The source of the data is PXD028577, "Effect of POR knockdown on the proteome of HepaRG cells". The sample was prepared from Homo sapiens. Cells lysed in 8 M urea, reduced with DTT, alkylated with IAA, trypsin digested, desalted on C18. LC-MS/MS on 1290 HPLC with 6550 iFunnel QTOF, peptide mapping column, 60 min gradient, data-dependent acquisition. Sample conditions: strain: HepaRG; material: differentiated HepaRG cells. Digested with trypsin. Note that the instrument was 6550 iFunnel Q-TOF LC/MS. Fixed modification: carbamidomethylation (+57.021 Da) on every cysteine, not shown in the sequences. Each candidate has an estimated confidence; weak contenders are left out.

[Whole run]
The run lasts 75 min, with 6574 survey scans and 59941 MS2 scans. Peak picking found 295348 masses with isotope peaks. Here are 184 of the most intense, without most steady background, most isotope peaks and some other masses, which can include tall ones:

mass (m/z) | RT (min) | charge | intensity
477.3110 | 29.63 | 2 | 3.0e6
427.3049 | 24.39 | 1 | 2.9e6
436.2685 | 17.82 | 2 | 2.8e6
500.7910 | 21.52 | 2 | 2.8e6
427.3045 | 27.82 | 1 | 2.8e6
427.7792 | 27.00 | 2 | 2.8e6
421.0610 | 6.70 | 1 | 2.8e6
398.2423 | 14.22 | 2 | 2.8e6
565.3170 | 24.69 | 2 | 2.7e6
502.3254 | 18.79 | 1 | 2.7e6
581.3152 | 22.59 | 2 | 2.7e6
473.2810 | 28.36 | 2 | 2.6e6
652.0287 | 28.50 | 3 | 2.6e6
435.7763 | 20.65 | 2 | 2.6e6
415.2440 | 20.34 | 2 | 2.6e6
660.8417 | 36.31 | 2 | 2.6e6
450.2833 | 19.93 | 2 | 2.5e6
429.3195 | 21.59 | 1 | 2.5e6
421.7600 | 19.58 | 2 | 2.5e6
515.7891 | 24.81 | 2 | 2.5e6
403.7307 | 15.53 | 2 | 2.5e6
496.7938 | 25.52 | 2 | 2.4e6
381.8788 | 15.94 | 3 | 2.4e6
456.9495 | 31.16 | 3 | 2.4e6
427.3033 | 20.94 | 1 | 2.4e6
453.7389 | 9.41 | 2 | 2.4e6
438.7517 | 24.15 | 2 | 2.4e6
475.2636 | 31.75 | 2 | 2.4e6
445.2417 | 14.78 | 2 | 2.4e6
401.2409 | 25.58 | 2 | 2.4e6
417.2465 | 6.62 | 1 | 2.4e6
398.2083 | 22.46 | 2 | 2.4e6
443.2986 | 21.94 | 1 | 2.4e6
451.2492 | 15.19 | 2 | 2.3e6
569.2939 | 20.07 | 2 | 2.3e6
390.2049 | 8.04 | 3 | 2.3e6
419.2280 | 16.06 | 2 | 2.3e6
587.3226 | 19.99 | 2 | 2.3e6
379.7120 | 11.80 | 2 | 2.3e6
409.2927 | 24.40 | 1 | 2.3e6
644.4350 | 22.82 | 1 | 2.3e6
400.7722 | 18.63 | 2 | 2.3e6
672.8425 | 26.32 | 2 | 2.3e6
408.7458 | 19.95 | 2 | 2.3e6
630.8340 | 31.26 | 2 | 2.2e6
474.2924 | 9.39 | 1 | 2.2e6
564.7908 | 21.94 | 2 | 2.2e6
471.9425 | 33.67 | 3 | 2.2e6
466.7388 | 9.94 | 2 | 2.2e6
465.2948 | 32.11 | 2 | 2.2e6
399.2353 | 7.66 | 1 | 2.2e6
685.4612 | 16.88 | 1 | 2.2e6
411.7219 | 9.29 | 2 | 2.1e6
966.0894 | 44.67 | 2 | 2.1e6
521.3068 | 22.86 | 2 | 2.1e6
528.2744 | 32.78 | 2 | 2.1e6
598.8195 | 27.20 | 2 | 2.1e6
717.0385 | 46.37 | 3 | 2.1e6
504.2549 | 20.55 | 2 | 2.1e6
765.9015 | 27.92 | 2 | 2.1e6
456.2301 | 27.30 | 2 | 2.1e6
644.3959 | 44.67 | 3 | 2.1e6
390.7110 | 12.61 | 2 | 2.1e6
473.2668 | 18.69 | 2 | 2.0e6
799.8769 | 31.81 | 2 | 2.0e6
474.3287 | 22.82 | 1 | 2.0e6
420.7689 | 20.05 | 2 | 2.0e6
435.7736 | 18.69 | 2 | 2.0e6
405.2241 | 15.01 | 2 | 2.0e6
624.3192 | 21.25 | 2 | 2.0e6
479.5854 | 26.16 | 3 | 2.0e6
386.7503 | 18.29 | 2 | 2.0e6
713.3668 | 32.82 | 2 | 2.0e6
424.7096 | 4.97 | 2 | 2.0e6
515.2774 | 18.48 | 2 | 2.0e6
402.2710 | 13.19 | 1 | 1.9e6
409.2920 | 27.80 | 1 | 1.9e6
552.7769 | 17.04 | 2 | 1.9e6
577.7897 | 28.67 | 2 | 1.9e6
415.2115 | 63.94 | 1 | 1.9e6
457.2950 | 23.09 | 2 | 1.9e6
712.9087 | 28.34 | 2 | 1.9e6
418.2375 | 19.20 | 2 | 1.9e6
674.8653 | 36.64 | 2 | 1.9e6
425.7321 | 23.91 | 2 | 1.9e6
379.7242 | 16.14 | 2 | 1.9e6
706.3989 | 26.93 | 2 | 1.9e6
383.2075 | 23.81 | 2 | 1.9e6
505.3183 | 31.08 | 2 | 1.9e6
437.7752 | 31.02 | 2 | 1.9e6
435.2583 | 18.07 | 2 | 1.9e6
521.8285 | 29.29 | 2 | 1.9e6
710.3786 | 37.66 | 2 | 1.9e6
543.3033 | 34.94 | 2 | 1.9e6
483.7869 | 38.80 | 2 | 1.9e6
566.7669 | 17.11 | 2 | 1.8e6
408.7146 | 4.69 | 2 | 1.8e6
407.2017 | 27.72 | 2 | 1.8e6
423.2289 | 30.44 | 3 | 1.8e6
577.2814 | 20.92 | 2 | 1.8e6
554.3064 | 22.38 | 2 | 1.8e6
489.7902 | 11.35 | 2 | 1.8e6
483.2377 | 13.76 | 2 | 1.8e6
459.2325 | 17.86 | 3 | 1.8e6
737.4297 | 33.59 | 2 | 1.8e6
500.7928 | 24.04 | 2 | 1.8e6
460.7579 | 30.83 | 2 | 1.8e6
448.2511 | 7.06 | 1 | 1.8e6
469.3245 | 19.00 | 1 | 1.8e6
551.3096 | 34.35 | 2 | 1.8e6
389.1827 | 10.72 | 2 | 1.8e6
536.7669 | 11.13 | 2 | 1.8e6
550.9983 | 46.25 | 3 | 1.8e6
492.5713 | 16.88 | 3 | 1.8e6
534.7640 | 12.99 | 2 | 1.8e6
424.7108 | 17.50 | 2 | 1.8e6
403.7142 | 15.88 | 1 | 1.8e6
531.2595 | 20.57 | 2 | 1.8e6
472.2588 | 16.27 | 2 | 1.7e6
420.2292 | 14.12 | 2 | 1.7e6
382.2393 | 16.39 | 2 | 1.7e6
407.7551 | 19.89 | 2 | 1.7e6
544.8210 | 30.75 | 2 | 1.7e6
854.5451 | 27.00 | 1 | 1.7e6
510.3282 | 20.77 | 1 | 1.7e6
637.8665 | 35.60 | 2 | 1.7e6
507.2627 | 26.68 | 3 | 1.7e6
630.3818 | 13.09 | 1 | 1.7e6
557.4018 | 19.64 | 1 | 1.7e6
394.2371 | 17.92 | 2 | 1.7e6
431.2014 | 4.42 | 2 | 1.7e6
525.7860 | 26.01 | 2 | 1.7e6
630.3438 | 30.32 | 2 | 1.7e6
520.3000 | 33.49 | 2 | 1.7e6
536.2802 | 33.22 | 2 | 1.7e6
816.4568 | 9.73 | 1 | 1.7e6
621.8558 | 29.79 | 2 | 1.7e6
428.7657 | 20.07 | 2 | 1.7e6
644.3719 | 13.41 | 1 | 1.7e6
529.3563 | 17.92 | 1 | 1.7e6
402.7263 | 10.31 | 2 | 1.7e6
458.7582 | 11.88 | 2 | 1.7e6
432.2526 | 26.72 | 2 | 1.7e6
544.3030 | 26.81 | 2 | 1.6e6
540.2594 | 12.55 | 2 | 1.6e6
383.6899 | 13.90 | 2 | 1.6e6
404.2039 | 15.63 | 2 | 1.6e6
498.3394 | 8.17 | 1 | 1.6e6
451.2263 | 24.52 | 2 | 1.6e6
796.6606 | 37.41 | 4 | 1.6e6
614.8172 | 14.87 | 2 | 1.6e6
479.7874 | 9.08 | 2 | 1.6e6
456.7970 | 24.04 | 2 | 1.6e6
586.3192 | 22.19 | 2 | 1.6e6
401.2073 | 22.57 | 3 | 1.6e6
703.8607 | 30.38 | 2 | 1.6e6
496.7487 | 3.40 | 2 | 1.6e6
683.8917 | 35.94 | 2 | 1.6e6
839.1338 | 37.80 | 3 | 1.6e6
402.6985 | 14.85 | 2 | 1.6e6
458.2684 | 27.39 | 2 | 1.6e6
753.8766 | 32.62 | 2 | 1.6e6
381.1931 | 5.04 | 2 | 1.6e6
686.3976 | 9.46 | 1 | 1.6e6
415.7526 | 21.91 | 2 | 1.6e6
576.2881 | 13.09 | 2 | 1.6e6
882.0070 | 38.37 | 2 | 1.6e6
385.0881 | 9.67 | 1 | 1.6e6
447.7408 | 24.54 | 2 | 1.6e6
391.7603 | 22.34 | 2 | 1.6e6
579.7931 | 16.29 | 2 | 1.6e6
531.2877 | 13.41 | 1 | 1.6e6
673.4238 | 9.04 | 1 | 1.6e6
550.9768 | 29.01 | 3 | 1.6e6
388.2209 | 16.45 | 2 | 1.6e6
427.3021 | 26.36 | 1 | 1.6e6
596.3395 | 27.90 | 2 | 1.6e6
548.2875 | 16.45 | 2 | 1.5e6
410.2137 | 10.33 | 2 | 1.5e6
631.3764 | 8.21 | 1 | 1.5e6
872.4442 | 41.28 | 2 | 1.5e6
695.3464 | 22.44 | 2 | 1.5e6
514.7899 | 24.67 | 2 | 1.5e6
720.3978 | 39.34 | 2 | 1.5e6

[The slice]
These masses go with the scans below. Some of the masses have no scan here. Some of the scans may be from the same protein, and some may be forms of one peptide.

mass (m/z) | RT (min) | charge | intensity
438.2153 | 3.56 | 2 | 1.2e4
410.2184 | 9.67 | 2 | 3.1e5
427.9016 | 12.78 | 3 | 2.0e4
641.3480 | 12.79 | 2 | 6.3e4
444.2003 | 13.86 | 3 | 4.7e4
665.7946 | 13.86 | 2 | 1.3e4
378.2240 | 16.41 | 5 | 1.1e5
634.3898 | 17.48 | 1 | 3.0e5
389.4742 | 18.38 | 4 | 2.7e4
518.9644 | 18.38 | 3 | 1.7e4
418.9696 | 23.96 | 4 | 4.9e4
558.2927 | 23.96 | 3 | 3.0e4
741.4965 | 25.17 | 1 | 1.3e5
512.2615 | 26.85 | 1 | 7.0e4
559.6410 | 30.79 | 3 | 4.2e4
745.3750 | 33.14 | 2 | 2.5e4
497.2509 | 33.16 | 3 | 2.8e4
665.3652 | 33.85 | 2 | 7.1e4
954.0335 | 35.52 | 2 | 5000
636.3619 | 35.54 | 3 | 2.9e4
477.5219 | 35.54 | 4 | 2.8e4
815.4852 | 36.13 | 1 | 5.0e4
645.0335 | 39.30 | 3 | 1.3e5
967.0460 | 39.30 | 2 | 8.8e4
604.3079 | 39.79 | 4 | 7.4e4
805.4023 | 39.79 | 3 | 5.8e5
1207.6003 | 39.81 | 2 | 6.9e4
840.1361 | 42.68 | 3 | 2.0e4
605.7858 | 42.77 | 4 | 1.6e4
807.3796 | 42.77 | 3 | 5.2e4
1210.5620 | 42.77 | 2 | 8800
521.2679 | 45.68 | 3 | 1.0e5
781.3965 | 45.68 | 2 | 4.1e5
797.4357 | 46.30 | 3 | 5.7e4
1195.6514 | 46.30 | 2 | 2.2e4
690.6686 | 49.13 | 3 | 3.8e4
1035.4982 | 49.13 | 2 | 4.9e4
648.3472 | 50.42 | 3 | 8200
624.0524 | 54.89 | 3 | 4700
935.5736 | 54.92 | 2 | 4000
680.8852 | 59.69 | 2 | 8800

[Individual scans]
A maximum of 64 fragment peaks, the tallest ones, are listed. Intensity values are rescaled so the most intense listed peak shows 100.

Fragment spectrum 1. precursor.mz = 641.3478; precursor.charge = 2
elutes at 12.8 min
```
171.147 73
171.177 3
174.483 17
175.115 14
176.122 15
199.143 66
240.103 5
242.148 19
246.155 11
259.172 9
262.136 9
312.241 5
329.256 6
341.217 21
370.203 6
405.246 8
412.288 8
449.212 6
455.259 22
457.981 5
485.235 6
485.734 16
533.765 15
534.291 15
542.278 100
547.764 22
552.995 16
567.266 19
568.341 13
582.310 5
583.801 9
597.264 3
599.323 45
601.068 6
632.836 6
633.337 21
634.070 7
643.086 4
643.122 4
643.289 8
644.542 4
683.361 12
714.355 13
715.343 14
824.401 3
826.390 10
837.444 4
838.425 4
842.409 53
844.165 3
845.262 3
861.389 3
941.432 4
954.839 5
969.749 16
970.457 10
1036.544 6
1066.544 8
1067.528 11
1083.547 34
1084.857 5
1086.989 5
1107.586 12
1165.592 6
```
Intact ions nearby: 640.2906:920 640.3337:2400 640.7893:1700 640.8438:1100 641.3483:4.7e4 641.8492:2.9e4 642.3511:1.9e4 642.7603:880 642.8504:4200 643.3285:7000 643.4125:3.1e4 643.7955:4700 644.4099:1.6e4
Interpreted peaks: 171.147 [a2], 175.115 [y1], 199.143 [b2], 242.148 [int(LQ)], 246.155 [y2], 341.217 [int(VLQ)], 485.235 [int(LQQD)], 485.734 [y8++], 533.765 [y9-NH3++], 542.278 [y9++], 568.341 [b5], 599.323 [y5], 632.836 [precursor-NH3++], 683.361 [b6], 714.355 [y6], 824.401 [y7-H2O], 842.409 [y7], 970.457 [y8], 1036.544 [b9], 1083.547 [y9], 1107.586 [b10], 1165.592 [y10-NH3]
Hits: {"VVLQQDPQQAR": 0.99}
From: Periplakin (PPL, O60437)

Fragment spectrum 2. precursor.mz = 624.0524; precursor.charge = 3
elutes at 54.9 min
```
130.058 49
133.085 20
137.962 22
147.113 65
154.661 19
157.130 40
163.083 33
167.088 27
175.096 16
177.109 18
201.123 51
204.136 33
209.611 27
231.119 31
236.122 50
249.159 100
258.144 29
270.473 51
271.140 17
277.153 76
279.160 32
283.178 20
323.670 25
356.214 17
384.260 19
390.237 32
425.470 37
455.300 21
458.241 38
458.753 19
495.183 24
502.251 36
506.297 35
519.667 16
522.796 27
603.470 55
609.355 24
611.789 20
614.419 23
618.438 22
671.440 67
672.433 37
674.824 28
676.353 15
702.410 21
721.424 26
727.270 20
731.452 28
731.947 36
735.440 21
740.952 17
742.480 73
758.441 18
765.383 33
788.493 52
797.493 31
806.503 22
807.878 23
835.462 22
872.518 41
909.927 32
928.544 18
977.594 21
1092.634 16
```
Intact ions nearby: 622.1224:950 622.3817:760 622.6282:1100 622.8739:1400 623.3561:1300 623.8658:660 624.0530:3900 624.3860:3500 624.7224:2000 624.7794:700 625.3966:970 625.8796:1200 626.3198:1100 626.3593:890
Interpreted peaks: 147.113 [y1], 249.159 [a2], 258.144 [int(GTV)], 271.140 [int(AGAA)], 277.153 [b2], 390.237 [b3], 614.419 [y6], 671.440 [y7], 731.947 [y16-H2O++], 740.952 [y16++], 742.480 [y8], 758.441 [b7], 788.493 [y17-H2O++], 797.493 [y17++], 928.544 [b9]
Hits: {"YLLPLSALGTVAGAAVLLK": 0.90}
From: Retinol dehydrogenase 13 (RDH13, Q8NBN7)

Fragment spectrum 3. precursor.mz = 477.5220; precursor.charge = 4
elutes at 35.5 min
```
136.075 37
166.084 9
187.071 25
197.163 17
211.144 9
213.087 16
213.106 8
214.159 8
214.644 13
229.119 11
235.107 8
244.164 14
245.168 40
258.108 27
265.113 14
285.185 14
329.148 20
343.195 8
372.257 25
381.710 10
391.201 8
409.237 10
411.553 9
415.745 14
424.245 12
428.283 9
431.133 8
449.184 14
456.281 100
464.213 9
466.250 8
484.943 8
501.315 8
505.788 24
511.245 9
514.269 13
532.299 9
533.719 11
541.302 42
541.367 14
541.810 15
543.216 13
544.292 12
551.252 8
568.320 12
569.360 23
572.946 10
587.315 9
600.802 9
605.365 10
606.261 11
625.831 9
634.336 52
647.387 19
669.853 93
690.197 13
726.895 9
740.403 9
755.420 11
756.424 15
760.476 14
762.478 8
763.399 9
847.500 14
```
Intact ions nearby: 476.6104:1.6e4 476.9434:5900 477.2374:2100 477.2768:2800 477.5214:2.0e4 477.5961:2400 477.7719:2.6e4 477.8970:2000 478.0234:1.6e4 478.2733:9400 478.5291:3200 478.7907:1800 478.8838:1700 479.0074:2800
Interpreted peaks: 136.075 [imm(Y)], 187.071 [int(AD)], 211.144 [b2-NH3], 229.119 [int(DI)], 235.107 [int(AY)], 244.164 [y2], 258.108 [int(ADA)], 285.185 [b5++], 343.195 [b3], 372.257 [y3], 415.745 [y7-NH3++], 428.283 [a4], 456.281 [b4], 505.788 [y8++], 532.299 [y9-H2O++], 541.302 [y9++], 541.367 [a5], 568.320 [y10-NH3++], 569.360 [b5], 625.831 [y11-NH3++], 634.336 [y11++], 647.387 [y5], 669.853 [y12++], 755.420 [b7], 760.476 [y6], 847.500 [y7]
Hits: {"KVDIIADAAYSIFQKPK": 0.99}
From: Hydroxysteroid dehydrogenase-like protein 2 (HSDL2, Q6YN16)

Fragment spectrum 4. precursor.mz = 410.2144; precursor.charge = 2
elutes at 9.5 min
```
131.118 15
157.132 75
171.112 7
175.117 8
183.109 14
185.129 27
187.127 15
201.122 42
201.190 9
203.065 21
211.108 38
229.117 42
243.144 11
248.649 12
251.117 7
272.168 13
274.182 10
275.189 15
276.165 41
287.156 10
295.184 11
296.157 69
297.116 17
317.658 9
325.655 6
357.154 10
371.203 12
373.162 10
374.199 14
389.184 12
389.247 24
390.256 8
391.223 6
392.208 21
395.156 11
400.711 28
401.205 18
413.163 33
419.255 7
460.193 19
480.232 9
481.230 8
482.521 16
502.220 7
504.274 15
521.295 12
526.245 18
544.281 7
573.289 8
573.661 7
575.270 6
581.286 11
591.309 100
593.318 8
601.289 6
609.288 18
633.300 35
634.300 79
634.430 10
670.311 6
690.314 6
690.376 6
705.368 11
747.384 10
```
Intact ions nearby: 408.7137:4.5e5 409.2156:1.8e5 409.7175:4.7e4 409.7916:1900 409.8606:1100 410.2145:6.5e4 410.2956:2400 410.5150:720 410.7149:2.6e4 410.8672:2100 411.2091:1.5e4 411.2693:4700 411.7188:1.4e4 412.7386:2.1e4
Interpreted peaks: 175.117 [y1], 201.122 [a2], 211.108 [b2-H2O], 229.117 [b2], 276.165 [y2], 287.156 [y5-H2O++], 296.157 [y5++], 389.247 [y3], 401.205 [precursor-H2O++], 413.163 [b4-H2O], 504.274 [y4], 526.245 [b5-H2O], 573.289 [y5-H2O], 591.309 [y5], 690.376 [y6]
Hits: {"EVSDLTR": 0.99}
From: Periplakin (PPL, O60437)

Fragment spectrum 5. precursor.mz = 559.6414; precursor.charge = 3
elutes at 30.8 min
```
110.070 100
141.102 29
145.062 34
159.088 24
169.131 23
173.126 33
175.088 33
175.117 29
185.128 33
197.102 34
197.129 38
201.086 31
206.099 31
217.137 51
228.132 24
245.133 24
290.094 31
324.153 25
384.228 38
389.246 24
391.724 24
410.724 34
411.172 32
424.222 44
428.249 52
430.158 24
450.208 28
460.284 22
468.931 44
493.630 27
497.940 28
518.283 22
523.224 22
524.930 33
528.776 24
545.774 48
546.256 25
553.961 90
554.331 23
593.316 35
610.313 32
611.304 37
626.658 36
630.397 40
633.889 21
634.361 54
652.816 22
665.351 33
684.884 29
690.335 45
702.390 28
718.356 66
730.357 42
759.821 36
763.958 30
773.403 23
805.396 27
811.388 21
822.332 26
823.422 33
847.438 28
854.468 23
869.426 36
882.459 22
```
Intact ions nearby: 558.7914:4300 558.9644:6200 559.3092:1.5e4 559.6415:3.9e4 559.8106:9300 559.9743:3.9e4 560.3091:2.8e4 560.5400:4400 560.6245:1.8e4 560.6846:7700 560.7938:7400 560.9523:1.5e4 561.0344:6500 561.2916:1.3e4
Interpreted peaks: 110.070 [imm(H)], 159.088 [imm(W)], 175.117 [y1], 384.228 [y7++], 389.246 [y3], 411.172 [b3], 460.284 [y4], 553.961 [precursor-NH3+++], 630.397 [y6], 702.390 [y12++], 805.396 [b6-H2O], 823.422 [b6], 854.468 [y8]
Hits: {"WSHWILSHAVALTR": 0.99}
From: Argininosuccinate lyase (ASL, P04424)

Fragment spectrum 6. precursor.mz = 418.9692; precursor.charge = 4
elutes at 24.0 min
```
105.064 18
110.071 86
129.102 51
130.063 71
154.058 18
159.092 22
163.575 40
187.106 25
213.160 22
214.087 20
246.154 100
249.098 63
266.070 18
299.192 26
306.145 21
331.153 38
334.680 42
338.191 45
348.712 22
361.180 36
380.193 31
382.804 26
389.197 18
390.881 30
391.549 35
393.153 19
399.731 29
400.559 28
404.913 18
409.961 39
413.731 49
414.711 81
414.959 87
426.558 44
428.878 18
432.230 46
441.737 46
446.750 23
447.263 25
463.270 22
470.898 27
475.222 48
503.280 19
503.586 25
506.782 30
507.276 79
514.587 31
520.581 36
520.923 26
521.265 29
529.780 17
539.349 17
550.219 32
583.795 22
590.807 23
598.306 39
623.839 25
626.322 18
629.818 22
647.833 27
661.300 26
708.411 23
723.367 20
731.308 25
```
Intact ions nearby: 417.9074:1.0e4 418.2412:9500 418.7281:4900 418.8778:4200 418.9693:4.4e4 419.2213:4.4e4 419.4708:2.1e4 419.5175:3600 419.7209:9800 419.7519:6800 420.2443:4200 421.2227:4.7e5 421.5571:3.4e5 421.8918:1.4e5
Interpreted peaks: 110.071 [imm(H)], 159.092 [imm(W)], 246.154 [y2], 331.153 [y5++], 338.191 [b9+++], 361.180 [y3], 380.193 [b3], 413.731 [b7++], 414.711 [precursor-NH3++++], 414.959 [precursor-NH3++++ M+1], 463.270 [b8++], 475.222 [y4], 506.782 [b9++], 590.807 [b10-H2O++], 647.833 [b11-H2O++], 661.300 [y5], 731.308 [y6-NH3]
Hits: {"LEHPVLHVSWNDAR": 0.99}
From: Inactive C-alpha-formylglycine-generating enzyme 2 (SUMF2, Q8NBJ7)

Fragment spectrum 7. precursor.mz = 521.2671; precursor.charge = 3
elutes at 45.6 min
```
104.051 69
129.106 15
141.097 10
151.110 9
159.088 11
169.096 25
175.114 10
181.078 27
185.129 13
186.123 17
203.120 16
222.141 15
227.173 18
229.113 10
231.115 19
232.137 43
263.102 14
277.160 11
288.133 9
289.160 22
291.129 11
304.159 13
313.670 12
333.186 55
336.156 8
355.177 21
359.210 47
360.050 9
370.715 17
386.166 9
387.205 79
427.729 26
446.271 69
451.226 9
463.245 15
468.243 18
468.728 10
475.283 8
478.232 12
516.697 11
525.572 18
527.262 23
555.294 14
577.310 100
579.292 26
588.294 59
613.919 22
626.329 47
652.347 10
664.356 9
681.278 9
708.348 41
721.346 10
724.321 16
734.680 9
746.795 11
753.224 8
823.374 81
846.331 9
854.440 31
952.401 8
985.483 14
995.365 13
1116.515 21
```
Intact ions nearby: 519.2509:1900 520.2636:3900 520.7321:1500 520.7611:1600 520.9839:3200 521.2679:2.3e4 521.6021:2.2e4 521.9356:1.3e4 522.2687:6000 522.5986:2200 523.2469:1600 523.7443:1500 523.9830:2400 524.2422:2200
Interpreted peaks: 104.051 [imm(M)], 169.096 [int(PA)], 185.129 [int(AL)], 203.120 [a2], 231.115 [b2], 232.137 [y2], 288.133 [b3], 289.160 [y5++], 333.186 [y3], 359.210 [a4], 387.205 [b4], 446.271 [y4], 468.243 [int(PAALD)], 468.728 [y8++], 555.294 [b6], 577.310 [y5], 579.292 [y11-H2O++], 588.294 [y11++], 626.329 [b7], 708.348 [y6], 823.374 [y7], 854.440 [b9], 985.483 [b10], 1116.515 [b11]
Hits: {"MVGVPAALDMMLTGR": 0.99}
From: Trifunctional enzyme subunit alpha, mitochondrial (HADHA, P40939)

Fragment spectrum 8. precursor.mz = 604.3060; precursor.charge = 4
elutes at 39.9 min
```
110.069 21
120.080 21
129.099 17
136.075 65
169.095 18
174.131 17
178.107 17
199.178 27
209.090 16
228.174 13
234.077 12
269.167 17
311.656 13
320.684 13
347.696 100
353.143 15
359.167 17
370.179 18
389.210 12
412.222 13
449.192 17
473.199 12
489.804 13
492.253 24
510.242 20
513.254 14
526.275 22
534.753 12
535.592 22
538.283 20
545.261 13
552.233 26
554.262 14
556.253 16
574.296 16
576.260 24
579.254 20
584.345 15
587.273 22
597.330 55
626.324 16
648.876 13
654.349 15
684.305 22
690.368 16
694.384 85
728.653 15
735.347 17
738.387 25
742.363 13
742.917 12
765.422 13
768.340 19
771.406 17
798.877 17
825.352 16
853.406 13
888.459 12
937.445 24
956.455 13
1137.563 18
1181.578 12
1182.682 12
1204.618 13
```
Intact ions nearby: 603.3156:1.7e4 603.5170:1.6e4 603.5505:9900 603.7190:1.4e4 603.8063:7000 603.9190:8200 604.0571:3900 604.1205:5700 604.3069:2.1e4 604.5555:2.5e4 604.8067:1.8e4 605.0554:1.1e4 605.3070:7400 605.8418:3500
Interpreted peaks: 110.069 [imm(H)], 120.080 [imm(F)], 136.075 [imm(Y)], 347.696 [y6++], 554.262 [b10-NH3++], 597.330 [y5], 684.305 [b6], 694.384 [y6], 735.347 [b14-NH3++], 765.422 [y7], 1181.578 [b11]
Hits: {"LNDGHFMPVLGFGTYAPPEVPR": 0.60}
From: Aldo-keto reductase family 1 member C3 (AKR1C3, P42330) (or a close relative), if the peptide is right

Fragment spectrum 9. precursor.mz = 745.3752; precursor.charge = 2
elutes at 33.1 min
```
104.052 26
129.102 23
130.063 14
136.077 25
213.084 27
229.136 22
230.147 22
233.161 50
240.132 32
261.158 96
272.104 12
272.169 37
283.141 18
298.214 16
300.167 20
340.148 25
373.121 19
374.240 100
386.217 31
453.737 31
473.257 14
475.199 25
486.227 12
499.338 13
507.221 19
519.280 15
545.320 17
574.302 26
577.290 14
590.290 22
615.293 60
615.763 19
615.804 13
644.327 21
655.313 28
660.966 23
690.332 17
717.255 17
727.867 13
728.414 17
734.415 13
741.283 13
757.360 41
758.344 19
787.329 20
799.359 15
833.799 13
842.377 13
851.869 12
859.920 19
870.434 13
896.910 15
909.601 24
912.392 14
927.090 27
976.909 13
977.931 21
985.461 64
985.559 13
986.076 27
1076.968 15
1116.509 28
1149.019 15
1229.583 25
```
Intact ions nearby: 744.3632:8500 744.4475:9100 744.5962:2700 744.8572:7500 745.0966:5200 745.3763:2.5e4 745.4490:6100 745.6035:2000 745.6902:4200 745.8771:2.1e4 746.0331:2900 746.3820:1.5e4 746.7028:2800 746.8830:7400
Interpreted peaks: 104.052 [imm(M)], 233.161 [a2], 261.158 [b2], 272.169 [y2], 374.240 [b3], 386.217 [y3], 507.221 [int(FLMD)], 615.293 [y10++], 757.360 [y6], 870.434 [y7], 985.461 [y8], 1116.509 [y9], 1229.583 [y10]
Hits: {"IFLMDLNEQNPR": 0.99}
From: Serum paraoxonase/lactonase 3 (PON3, Q15166)

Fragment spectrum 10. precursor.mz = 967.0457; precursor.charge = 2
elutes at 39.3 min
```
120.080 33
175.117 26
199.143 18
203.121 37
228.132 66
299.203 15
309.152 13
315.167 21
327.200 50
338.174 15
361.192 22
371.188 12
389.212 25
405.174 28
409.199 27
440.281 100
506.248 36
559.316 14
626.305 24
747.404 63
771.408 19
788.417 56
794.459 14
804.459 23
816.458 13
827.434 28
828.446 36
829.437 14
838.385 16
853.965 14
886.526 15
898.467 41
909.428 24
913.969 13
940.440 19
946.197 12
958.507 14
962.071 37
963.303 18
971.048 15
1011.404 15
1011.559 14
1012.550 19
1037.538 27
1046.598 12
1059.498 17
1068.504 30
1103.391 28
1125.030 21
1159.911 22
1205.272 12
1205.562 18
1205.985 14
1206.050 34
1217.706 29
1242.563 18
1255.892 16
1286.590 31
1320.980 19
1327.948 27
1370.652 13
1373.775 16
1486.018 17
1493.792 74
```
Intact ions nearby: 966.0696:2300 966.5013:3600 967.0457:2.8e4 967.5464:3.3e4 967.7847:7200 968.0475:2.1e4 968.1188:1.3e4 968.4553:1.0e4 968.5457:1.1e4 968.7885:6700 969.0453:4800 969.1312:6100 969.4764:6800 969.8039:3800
Interpreted peaks: 175.117 [y1], 228.132 [b2], 299.203 [a3], 327.200 [b3], 389.212 [y3], 440.281 [b4], 559.316 [y5], 747.404 [y16++], 794.459 [b8], 827.434 [y8], 898.467 [y9], 1011.559 [y10], 1493.792 [y16]
Hits: {"INVLPLGSGAIAGNPLGVDR": 0.90}
From: Argininosuccinate lyase (ASL, P04424)

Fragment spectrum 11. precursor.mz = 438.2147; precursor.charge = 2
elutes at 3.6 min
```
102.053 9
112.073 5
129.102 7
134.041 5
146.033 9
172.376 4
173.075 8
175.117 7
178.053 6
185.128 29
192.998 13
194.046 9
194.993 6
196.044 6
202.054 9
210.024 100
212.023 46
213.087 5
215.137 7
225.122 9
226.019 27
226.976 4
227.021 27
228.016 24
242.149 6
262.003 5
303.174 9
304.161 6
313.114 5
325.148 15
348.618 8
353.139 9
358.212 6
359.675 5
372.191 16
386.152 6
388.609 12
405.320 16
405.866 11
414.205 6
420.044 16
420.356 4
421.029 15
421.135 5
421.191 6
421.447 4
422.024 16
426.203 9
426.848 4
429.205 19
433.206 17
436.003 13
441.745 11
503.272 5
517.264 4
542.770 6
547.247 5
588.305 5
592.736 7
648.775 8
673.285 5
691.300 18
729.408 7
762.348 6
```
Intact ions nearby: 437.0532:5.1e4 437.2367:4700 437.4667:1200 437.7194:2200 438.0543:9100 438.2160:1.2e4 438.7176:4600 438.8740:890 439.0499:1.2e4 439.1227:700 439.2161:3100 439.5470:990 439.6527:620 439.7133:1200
Interpreted peaks: 175.117 [y1], 185.128 [b2], 242.149 [b3], 304.161 [y2], 429.205 [precursor-H2O++], 547.247 [y5], 673.285 [y7-H2O], 691.300 [y7]
Hits: {"LAGSGEGER": 0.90}
From: Geranylgeranyl transferase type-1 subunit beta (PGGT1B, P53609)

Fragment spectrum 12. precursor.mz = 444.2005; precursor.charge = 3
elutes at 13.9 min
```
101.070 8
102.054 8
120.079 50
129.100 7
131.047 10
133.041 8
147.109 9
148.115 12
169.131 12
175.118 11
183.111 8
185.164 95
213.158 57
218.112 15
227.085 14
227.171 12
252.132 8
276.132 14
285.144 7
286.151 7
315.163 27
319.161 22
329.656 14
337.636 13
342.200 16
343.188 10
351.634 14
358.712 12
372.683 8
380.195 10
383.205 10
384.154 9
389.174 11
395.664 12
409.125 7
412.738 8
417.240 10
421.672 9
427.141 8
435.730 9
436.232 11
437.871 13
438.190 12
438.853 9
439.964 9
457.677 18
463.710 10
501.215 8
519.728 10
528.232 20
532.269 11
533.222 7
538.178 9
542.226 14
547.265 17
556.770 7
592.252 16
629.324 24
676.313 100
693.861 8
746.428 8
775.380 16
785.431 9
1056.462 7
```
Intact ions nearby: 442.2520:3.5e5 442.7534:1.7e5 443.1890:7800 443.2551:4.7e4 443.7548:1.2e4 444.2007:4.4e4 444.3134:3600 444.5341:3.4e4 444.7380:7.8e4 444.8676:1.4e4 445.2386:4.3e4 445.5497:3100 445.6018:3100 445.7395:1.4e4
Interpreted peaks: 101.070 [imm(Q)], 102.054 [imm(E)], 120.079 [imm(F)], 133.041 [imm(C(cam))], 175.118 [y1], 276.132 [b2], 286.151 [y2-H2O], 315.163 [y5++], 351.634 [b5++], 417.240 [y3], 438.190 [precursor-H2O+++], 457.677 [b7++], 463.710 [y7++], 519.728 [y8-NH3++], 528.232 [y8++], 532.269 [y4], 542.226 [b4], 592.252 [y9++], 629.324 [y5]
Hits: {"FQEHCPDLER": 0.99}
From: Periplakin (PPL, O60437)

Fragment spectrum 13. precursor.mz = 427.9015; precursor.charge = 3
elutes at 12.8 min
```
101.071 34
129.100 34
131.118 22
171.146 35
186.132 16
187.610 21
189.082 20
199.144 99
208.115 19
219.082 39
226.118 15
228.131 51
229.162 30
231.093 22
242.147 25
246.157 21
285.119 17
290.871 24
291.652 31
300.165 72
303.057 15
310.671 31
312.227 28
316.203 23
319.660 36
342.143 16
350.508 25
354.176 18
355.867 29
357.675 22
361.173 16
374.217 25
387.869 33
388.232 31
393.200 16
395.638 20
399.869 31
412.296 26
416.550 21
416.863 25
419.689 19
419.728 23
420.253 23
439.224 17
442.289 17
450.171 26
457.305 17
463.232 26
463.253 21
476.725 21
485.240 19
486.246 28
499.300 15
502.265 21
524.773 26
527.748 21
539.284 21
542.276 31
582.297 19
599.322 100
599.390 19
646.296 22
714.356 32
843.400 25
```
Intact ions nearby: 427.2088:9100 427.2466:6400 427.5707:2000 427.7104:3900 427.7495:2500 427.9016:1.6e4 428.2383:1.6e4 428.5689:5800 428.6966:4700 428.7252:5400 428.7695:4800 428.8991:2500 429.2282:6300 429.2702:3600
The same neutral mass as scan 1, in a different charge state and at about the same time. The peaks in common include scan 1's b2, y2, y5, y6 and y9++.
Interpreted peaks: 101.071 [imm(Q)], 171.146 [a2], 187.610 [y3++], 199.144 [b2], 246.157 [y2], 291.652 [y5-NH3++], 300.165 [y5++], 312.227 [b3], 354.176 [int(PQQ)], 357.675 [y6++], 374.217 [y3], 476.725 [y8-H2O++], 485.240 [y4-NH3], 502.265 [y4], 542.276 [y9++], 582.297 [y5-NH3], 599.322 [y5], 714.356 [y6]
Hits: {"VVLQQDPQQAR": 0.99}
From: Periplakin (PPL, O60437)

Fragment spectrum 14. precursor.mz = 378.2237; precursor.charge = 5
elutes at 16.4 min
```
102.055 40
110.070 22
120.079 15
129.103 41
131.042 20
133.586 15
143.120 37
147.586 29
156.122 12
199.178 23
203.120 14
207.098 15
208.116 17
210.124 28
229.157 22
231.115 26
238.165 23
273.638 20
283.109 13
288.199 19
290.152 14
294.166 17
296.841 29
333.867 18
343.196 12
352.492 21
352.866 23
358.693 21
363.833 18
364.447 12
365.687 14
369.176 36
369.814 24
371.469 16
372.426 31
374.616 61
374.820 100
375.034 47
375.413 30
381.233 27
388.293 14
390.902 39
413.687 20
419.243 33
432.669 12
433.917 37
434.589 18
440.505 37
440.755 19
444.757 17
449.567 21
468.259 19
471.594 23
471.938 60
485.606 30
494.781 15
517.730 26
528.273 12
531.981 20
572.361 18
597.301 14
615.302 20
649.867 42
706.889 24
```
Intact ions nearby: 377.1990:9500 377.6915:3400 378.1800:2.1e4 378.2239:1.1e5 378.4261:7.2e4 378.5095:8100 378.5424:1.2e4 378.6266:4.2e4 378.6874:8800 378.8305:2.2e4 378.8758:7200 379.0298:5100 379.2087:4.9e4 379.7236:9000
Interpreted peaks: no ion series assigned
Hits: unidentified

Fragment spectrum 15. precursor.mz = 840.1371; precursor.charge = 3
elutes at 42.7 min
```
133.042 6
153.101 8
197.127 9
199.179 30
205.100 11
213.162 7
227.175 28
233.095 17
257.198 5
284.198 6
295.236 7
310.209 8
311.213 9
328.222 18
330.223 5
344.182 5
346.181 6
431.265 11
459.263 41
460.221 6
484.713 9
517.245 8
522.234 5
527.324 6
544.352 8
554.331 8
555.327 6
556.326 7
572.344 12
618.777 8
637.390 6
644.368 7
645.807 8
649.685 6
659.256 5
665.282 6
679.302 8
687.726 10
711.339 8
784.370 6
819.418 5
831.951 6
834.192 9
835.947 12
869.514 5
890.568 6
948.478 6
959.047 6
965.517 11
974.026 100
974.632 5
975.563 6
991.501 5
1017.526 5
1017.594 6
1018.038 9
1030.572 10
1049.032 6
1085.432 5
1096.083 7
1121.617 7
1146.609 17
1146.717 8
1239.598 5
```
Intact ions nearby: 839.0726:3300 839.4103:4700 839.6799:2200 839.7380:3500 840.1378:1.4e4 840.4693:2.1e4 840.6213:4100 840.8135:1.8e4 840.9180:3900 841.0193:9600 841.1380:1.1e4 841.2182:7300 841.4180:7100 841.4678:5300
Interpreted peaks: 199.179 [a2], 205.100 [int(TM-CO)], 227.175 [b2], 233.095 [int(TM)], 257.198 [y2-H2O], 284.198 [int(GIL)], 310.209 [b3-H2O], 328.222 [b3], 431.265 [a4], 459.263 [b4], 544.352 [a5], 554.331 [b5-H2O], 572.344 [b5], 869.514 [y9-H2O], 965.517 [y19-NH3++], 974.026 [y19++], 1030.572 [y20++], 1096.083 [y21++], 1121.617 [y11], 1146.609 [y22++]
Hits: {"IITMLPTSINAIEAYSGANGILKK": 0.60}
From: 3-hydroxyisobutyrate dehydrogenase, mitochondrial (HIBADH, P31937), if the peptide is right

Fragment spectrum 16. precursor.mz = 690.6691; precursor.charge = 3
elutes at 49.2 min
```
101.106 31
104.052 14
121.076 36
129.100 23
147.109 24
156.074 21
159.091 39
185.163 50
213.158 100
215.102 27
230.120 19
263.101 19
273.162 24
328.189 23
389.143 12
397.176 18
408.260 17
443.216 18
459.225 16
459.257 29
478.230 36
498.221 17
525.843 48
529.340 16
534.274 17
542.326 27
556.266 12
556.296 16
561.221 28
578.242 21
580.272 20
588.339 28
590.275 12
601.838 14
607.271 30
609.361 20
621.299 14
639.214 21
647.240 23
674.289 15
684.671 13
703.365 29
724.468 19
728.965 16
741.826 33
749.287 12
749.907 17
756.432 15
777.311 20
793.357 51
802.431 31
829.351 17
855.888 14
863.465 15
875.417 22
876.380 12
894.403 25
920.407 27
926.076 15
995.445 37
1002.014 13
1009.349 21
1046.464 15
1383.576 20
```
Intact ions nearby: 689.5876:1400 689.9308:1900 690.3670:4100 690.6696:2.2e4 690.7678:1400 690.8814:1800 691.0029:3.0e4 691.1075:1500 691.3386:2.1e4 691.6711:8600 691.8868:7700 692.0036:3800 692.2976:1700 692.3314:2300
Interpreted peaks: 101.106 [imm(K)], 104.052 [imm(M)], 159.091 [imm(W)], 185.163 [a2], 213.158 [b2], 215.102 [int(VD)], 263.101 [int(FD)], 397.176 [y6++], 478.230 [y4], 498.221 [y8++], 578.242 [y9++], 588.339 [b5], 607.271 [y5], 684.671 [precursor-H2O+++], 741.826 [y12++], 793.357 [y6], 802.431 [b7], 855.888 [y14++], 876.380 [y7-H2O], 894.403 [y7], 920.407 [y15-H2O++], 995.445 [y8], 1383.576 [y11]
Hits: {"VIFDIVDLCTTWEAMEK": 0.99}
From: Aldo-keto reductase family 1 member C3 (AKR1C3, P42330)

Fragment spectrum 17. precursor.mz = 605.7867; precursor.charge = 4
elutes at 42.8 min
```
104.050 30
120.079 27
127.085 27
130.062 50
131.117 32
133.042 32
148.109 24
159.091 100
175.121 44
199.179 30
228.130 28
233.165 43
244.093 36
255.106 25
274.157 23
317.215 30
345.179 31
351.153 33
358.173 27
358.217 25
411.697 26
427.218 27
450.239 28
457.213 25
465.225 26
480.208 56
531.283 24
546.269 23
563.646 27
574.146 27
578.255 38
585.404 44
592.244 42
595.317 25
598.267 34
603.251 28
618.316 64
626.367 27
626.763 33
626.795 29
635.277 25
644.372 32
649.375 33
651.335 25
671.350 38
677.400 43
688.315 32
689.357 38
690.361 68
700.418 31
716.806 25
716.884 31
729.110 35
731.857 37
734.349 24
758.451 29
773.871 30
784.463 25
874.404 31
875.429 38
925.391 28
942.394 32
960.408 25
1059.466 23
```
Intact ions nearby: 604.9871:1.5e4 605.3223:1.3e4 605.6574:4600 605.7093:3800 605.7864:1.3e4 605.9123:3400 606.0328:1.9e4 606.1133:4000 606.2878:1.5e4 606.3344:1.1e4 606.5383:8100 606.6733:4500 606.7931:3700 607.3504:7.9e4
Interpreted peaks: 104.050 [imm(M)], 120.079 [imm(F)], 159.091 [imm(W)], 175.121 [y1], 345.179 [y6++], 480.208 [b8++], 531.283 [y4], 578.255 [b5-H2O], 618.316 [y5], 671.350 [y6-H2O], 689.357 [y6], 716.806 [b12++], 875.429 [y7]
Hits: {"ELHSEFSEVMNEIWASDQIR": 0.90}
From: Trifunctional enzyme subunit alpha, mitochondrial (HADHA, P40939)

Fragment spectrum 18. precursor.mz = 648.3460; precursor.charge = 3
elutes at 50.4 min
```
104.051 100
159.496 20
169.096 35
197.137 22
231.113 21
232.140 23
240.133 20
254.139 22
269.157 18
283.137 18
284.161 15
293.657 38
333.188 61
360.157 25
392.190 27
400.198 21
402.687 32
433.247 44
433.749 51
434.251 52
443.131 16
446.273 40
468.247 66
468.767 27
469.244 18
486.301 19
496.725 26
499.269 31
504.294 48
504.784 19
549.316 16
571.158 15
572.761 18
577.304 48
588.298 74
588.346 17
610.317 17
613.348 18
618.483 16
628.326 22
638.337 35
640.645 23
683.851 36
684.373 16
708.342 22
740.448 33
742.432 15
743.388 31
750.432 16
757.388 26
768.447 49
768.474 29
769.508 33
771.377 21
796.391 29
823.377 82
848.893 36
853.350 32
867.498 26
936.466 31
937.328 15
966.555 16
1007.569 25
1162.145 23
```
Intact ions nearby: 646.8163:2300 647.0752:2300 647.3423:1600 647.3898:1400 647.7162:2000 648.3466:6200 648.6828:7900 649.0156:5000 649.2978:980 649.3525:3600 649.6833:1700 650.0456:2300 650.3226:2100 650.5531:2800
Interpreted peaks: 104.051 [imm(M)], 232.140 [y2], 240.133 [int(PAA)], 333.188 [y3], 360.157 [int(LDM)], 400.198 [int(PK[+43.0058]M)], 433.247 [b8++], 446.273 [y4], 468.247 [int(PAALD)], 468.767 [b9++], 499.269 [int(PK[+43.0058]MV)], 504.294 [b10++], 577.304 [y5], 588.298 [y11++], 708.342 [y6], 740.448 [a7], 750.432 [b7-H2O], 768.447 [b7], 823.377 [y7], 936.466 [y8], 1007.569 [b10]
Hits: {"LPK[+43.0058]MVGVPAALDMMLTGR": 0.35, "[+43.0058]-LPKMVGVPAALDMMLTGR": 0.25}
Localization is not certain.
From: Trifunctional enzyme subunit alpha, mitochondrial (HADHA, P40939), if the peptide is right

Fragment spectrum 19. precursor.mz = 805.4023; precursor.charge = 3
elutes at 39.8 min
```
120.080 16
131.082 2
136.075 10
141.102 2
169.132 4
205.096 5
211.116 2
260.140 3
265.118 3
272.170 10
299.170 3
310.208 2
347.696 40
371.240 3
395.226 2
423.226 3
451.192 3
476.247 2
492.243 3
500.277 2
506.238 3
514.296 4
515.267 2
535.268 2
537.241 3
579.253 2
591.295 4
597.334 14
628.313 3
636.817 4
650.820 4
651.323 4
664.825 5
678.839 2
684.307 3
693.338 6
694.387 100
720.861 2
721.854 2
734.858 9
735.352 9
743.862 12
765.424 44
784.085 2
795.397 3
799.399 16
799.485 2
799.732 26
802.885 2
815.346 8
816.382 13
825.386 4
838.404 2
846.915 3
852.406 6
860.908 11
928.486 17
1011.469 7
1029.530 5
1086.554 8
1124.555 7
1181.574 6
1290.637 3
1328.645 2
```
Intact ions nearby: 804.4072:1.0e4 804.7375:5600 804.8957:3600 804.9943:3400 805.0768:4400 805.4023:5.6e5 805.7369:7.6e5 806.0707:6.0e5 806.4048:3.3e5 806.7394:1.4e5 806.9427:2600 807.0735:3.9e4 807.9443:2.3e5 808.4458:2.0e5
Interpreted peaks: 120.080 [imm(F)], 136.075 [imm(Y)], 205.096 [int(GF)], 265.118 [int(TY)], 272.170 [y2], 299.170 [y5++], 347.696 [y6++], 371.240 [y3], 500.277 [y4], 506.238 [b9++], 515.267 [y9++], 535.268 [y10-NH3++], 537.241 [b5], 591.295 [b11++], 597.334 [y5], 636.817 [y12-H2O++], 664.825 [b12++], 684.307 [b6], 693.338 [b13++], 694.387 [y6], 734.858 [b14-H2O++], 735.352 [b14-NH3++], 743.862 [b14++], 765.424 [y7], 799.399 [precursor-H2O+++], 799.732 [precursor-NH3+++], 815.346 [b7], 816.382 [b15-H2O++], 825.386 [b15++], 852.406 [b16-NH3++], 860.908 [b16++], 928.486 [y8], 1011.469 [b9], 1029.530 [y9], 1086.554 [y10], 1124.555 [b10], 1181.574 [b11], 1290.637 [y12], 1328.645 [b12]
Hits: {"LNDGHFMPVLGFGTYAPPEVPR": 0.99}
From: Aldo-keto reductase family 1 member C3 (AKR1C3, P42330) (or a close relative)

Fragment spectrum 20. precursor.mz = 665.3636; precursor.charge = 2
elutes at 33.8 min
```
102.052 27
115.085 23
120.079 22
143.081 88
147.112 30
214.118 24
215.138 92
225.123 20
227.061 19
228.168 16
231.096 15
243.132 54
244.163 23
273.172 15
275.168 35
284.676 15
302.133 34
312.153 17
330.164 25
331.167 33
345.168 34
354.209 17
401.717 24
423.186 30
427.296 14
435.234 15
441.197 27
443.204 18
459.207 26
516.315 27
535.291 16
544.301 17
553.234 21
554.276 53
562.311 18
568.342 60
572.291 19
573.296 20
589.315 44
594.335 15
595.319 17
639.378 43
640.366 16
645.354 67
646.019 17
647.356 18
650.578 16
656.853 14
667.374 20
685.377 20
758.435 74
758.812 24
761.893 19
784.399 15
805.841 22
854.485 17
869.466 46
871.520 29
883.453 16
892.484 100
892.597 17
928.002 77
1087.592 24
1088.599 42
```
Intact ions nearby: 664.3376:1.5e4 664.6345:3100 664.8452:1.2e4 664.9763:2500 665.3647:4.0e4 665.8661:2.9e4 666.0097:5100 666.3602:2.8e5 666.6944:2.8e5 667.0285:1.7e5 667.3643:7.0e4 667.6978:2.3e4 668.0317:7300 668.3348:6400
Interpreted peaks: 102.052 [a1], 147.112 [y1], 215.138 [a2], 225.123 [b2-H2O], 243.132 [b2], 275.168 [y2], 312.153 [b3-H2O], 330.164 [b3], 441.197 [b4-H2O], 459.207 [b4], 516.315 [y4], 535.291 [y9-H2O++], 544.301 [y9++], 554.276 [b5-H2O], 572.291 [b5], 645.354 [y5], 656.853 [precursor-NH3++], 685.377 [b6], 758.435 [y6], 854.485 [y7-NH3], 871.520 [y7], 1087.592 [y9]
Hits: {"ELSELIEQLQK": 0.99}
From: Periplakin (PPL, O60437)

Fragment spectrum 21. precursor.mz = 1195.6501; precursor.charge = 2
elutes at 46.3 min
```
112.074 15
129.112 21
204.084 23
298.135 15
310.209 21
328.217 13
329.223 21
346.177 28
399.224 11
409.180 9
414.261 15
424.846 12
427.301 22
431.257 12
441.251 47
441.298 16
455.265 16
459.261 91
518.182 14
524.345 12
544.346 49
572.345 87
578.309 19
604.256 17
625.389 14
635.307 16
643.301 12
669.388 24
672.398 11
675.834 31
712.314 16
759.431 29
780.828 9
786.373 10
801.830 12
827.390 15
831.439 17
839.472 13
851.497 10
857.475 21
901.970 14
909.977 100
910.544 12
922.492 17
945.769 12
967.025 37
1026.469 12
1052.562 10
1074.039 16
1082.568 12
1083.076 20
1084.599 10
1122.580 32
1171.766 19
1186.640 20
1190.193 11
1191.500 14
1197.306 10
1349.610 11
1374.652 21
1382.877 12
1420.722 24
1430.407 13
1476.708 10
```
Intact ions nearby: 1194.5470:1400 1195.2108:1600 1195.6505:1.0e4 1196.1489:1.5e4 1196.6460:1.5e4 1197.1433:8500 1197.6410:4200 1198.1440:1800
Interpreted peaks: 310.209 [b3-H2O], 328.217 [b3], 346.177 [int(ITM)], 399.224 [int(LPTS)], 441.251 [b4-H2O], 459.261 [b4], 544.346 [y5], 572.345 [b5], 669.388 [b6], 672.398 [y7], 759.431 [y8], 839.472 [b8-H2O], 857.475 [b8], 909.977 [y18++], 922.492 [y9], 1074.039 [y21-NH3++], 1082.568 [y21++], 1083.076 [y21++ M+1], 1084.599 [b10], 1122.580 [y11], 1186.640 [precursor-H2O++], 1420.722 [y14]
Hits: {"IITMLPTSINAIEAYSGANGILK": 0.99}
From: 3-hydroxyisobutyrate dehydrogenase, mitochondrial (HIBADH, P31937)

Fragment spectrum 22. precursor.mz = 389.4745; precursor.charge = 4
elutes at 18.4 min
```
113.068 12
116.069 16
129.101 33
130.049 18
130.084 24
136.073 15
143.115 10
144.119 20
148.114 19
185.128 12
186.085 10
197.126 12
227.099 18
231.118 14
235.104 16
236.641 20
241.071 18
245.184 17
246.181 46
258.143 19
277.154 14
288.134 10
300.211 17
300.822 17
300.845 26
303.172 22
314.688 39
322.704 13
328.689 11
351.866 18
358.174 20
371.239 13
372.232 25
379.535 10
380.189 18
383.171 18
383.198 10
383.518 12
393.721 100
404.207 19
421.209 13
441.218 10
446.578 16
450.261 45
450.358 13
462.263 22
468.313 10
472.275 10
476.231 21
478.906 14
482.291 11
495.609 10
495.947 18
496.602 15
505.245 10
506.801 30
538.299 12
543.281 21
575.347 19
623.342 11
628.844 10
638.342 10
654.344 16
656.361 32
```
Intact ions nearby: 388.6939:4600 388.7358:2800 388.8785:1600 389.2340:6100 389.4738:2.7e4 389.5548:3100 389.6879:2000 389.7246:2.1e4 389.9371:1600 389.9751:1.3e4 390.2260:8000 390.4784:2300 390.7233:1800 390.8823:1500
Interpreted peaks: 129.101 [y1-H2O], 130.084 [y1-NH3], 143.115 [a2], 236.641 [y4++], 246.181 [y2], 328.689 [b6++], 393.721 [y7++], 450.261 [y8++], 462.263 [y12+++], 472.275 [y4], 506.801 [y9++], 543.281 [b5], 628.844 [y11++], 638.342 [b6-H2O], 656.361 [b6]
Hits: {"AVKDELLGEKPEVK": 0.99}
From: Nuclear factor 1 C-type (NFIC, P08651)

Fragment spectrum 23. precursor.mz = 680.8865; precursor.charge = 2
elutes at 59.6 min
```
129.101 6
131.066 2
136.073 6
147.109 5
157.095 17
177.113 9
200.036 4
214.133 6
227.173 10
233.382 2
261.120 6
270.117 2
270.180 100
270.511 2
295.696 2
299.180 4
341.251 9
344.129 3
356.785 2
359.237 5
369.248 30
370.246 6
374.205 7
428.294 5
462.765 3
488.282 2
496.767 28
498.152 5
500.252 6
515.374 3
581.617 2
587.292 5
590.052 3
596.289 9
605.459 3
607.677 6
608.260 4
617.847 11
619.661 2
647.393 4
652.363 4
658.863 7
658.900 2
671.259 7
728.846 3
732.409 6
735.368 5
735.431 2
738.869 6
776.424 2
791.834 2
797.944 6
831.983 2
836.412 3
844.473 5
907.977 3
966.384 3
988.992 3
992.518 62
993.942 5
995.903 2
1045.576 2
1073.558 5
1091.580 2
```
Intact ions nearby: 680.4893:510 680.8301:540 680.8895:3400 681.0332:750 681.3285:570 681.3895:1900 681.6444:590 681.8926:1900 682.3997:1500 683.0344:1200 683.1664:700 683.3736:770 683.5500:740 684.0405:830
Interpreted peaks: 129.101 [a1], 136.073 [imm(Y)], 157.095 [b1], 261.120 [int(PY)], 270.180 [b2], 341.251 [a3], 359.237 [y3], 369.248 [b3], 374.205 [int(PYL)], 488.282 [y4], 496.767 [y8++], 732.409 [y6], 992.518 [y8], 1045.576 [a9], 1073.558 [b9], 1091.580 [y9]
Hits: {"[+43.0058]-LLVPYLMEAIR": 0.90}
From: Hydroxyacyl-coenzyme A dehydrogenase, mitochondrial (HADH, Q16836)

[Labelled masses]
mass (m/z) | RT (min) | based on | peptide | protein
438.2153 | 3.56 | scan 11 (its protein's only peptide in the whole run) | LAGSGEGER | PGGT1B (rests on one peptide)
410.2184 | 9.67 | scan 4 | EVSDLTR | PPL
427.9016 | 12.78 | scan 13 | VVLQQDPQQAR | PPL
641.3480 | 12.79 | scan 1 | VVLQQDPQQAR | PPL
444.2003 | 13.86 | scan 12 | FQEHCPDLER | PPL
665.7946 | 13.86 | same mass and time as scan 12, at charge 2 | FQEHCPDLER | PPL
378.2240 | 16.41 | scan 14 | unlabelled | -
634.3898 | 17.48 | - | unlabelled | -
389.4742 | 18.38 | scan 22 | AVKDELLGEKPEVK | NFIC
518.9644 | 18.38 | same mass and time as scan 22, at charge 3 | AVKDELLGEKPEVK | NFIC
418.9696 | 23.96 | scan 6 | LEHPVLHVSWNDAR | SUMF2
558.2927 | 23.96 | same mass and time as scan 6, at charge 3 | LEHPVLHVSWNDAR | SUMF2
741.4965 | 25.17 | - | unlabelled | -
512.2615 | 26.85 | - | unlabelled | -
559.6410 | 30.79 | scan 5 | WSHWILSHAVALTR | ASL
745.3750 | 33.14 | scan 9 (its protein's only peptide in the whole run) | IFLMDLNEQNPR | PON3 (rests on one peptide)
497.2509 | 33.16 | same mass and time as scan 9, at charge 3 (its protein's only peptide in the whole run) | IFLMDLNEQNPR | PON3 (rests on one peptide)
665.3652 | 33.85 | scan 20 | ELSELIEQLQK | PPL
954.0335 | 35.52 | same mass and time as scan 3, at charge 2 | KVDIIADAAYSIFQKPK | HSDL2
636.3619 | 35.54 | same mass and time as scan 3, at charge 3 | KVDIIADAAYSIFQKPK | HSDL2
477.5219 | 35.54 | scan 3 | KVDIIADAAYSIFQKPK | HSDL2
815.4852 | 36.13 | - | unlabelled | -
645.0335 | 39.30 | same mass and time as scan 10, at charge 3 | INVLPLGSGAIAGNPLGVDR | ASL
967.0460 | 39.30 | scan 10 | INVLPLGSGAIAGNPLGVDR | ASL
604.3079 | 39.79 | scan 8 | LNDGHFMPVLGFGTYAPPEVPR (uncertain) | AKR1C3 (or a close relative), if the peptide is right
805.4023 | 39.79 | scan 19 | LNDGHFMPVLGFGTYAPPEVPR | AKR1C3 (or a close relative)
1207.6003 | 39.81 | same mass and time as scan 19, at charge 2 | LNDGHFMPVLGFGTYAPPEVPR | AKR1C3 (or a close relative)
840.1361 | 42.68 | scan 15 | IITMLPTSINAIEAYSGANGILKK (uncertain) | HIBADH, if the peptide is right
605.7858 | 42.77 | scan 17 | ELHSEFSEVMNEIWASDQIR | HADHA
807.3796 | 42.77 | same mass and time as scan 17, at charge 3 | ELHSEFSEVMNEIWASDQIR | HADHA
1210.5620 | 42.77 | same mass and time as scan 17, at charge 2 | ELHSEFSEVMNEIWASDQIR | HADHA
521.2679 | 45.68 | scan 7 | MVGVPAALDMMLTGR | HADHA
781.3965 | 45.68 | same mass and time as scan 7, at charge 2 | MVGVPAALDMMLTGR | HADHA
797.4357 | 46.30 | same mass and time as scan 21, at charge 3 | IITMLPTSINAIEAYSGANGILK | HIBADH
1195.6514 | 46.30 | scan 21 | IITMLPTSINAIEAYSGANGILK | HIBADH
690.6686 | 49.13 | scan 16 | VIFDIVDLCTTWEAMEK | AKR1C3
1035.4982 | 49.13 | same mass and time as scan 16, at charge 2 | VIFDIVDLCTTWEAMEK | AKR1C3
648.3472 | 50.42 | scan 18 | LPK[+43.0058]MVGVPAALDMMLTGR (only a guess) | HADHA, if the peptide is right
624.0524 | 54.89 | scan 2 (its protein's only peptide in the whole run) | YLLPLSALGTVAGAAVLLK | RDH13 (rests on one peptide)
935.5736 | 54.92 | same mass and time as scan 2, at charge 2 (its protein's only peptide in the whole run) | YLLPLSALGTVAGAAVLLK | RDH13 (rests on one peptide)
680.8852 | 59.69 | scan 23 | [+43.0058]-LLVPYLMEAIR | HADH

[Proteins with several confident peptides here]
- Scans 1, 4, 12, 13 and 20: 4 peptides of Periplakin (PPL, O60437). These scans cover residues 26-36, 690-699, 1129-1135 and 1447-1457 of its 1756 residues.
- Scans 5 and 10: 2 peptides of Argininosuccinate lyase (ASL, P04424). These scans cover residues 169-182 and 194-213 of its 464 residues.
- Scans 7 and 17: 2 peptides of Trifunctional enzyme subunit alpha, mitochondrial (HADHA, P40939). These scans cover residues 67-86 and 191-205 of its 763 residues. Scan 18 may belong here too.
- Scans 16 and 19: 2 peptides of Aldo-keto reductase family 1 member C3 (AKR1C3, P42330). These scans cover residues 10-31 and 137-153 of its 323 residues. 1 of the peptides could also come from a close relative. Scan 8 may belong here too.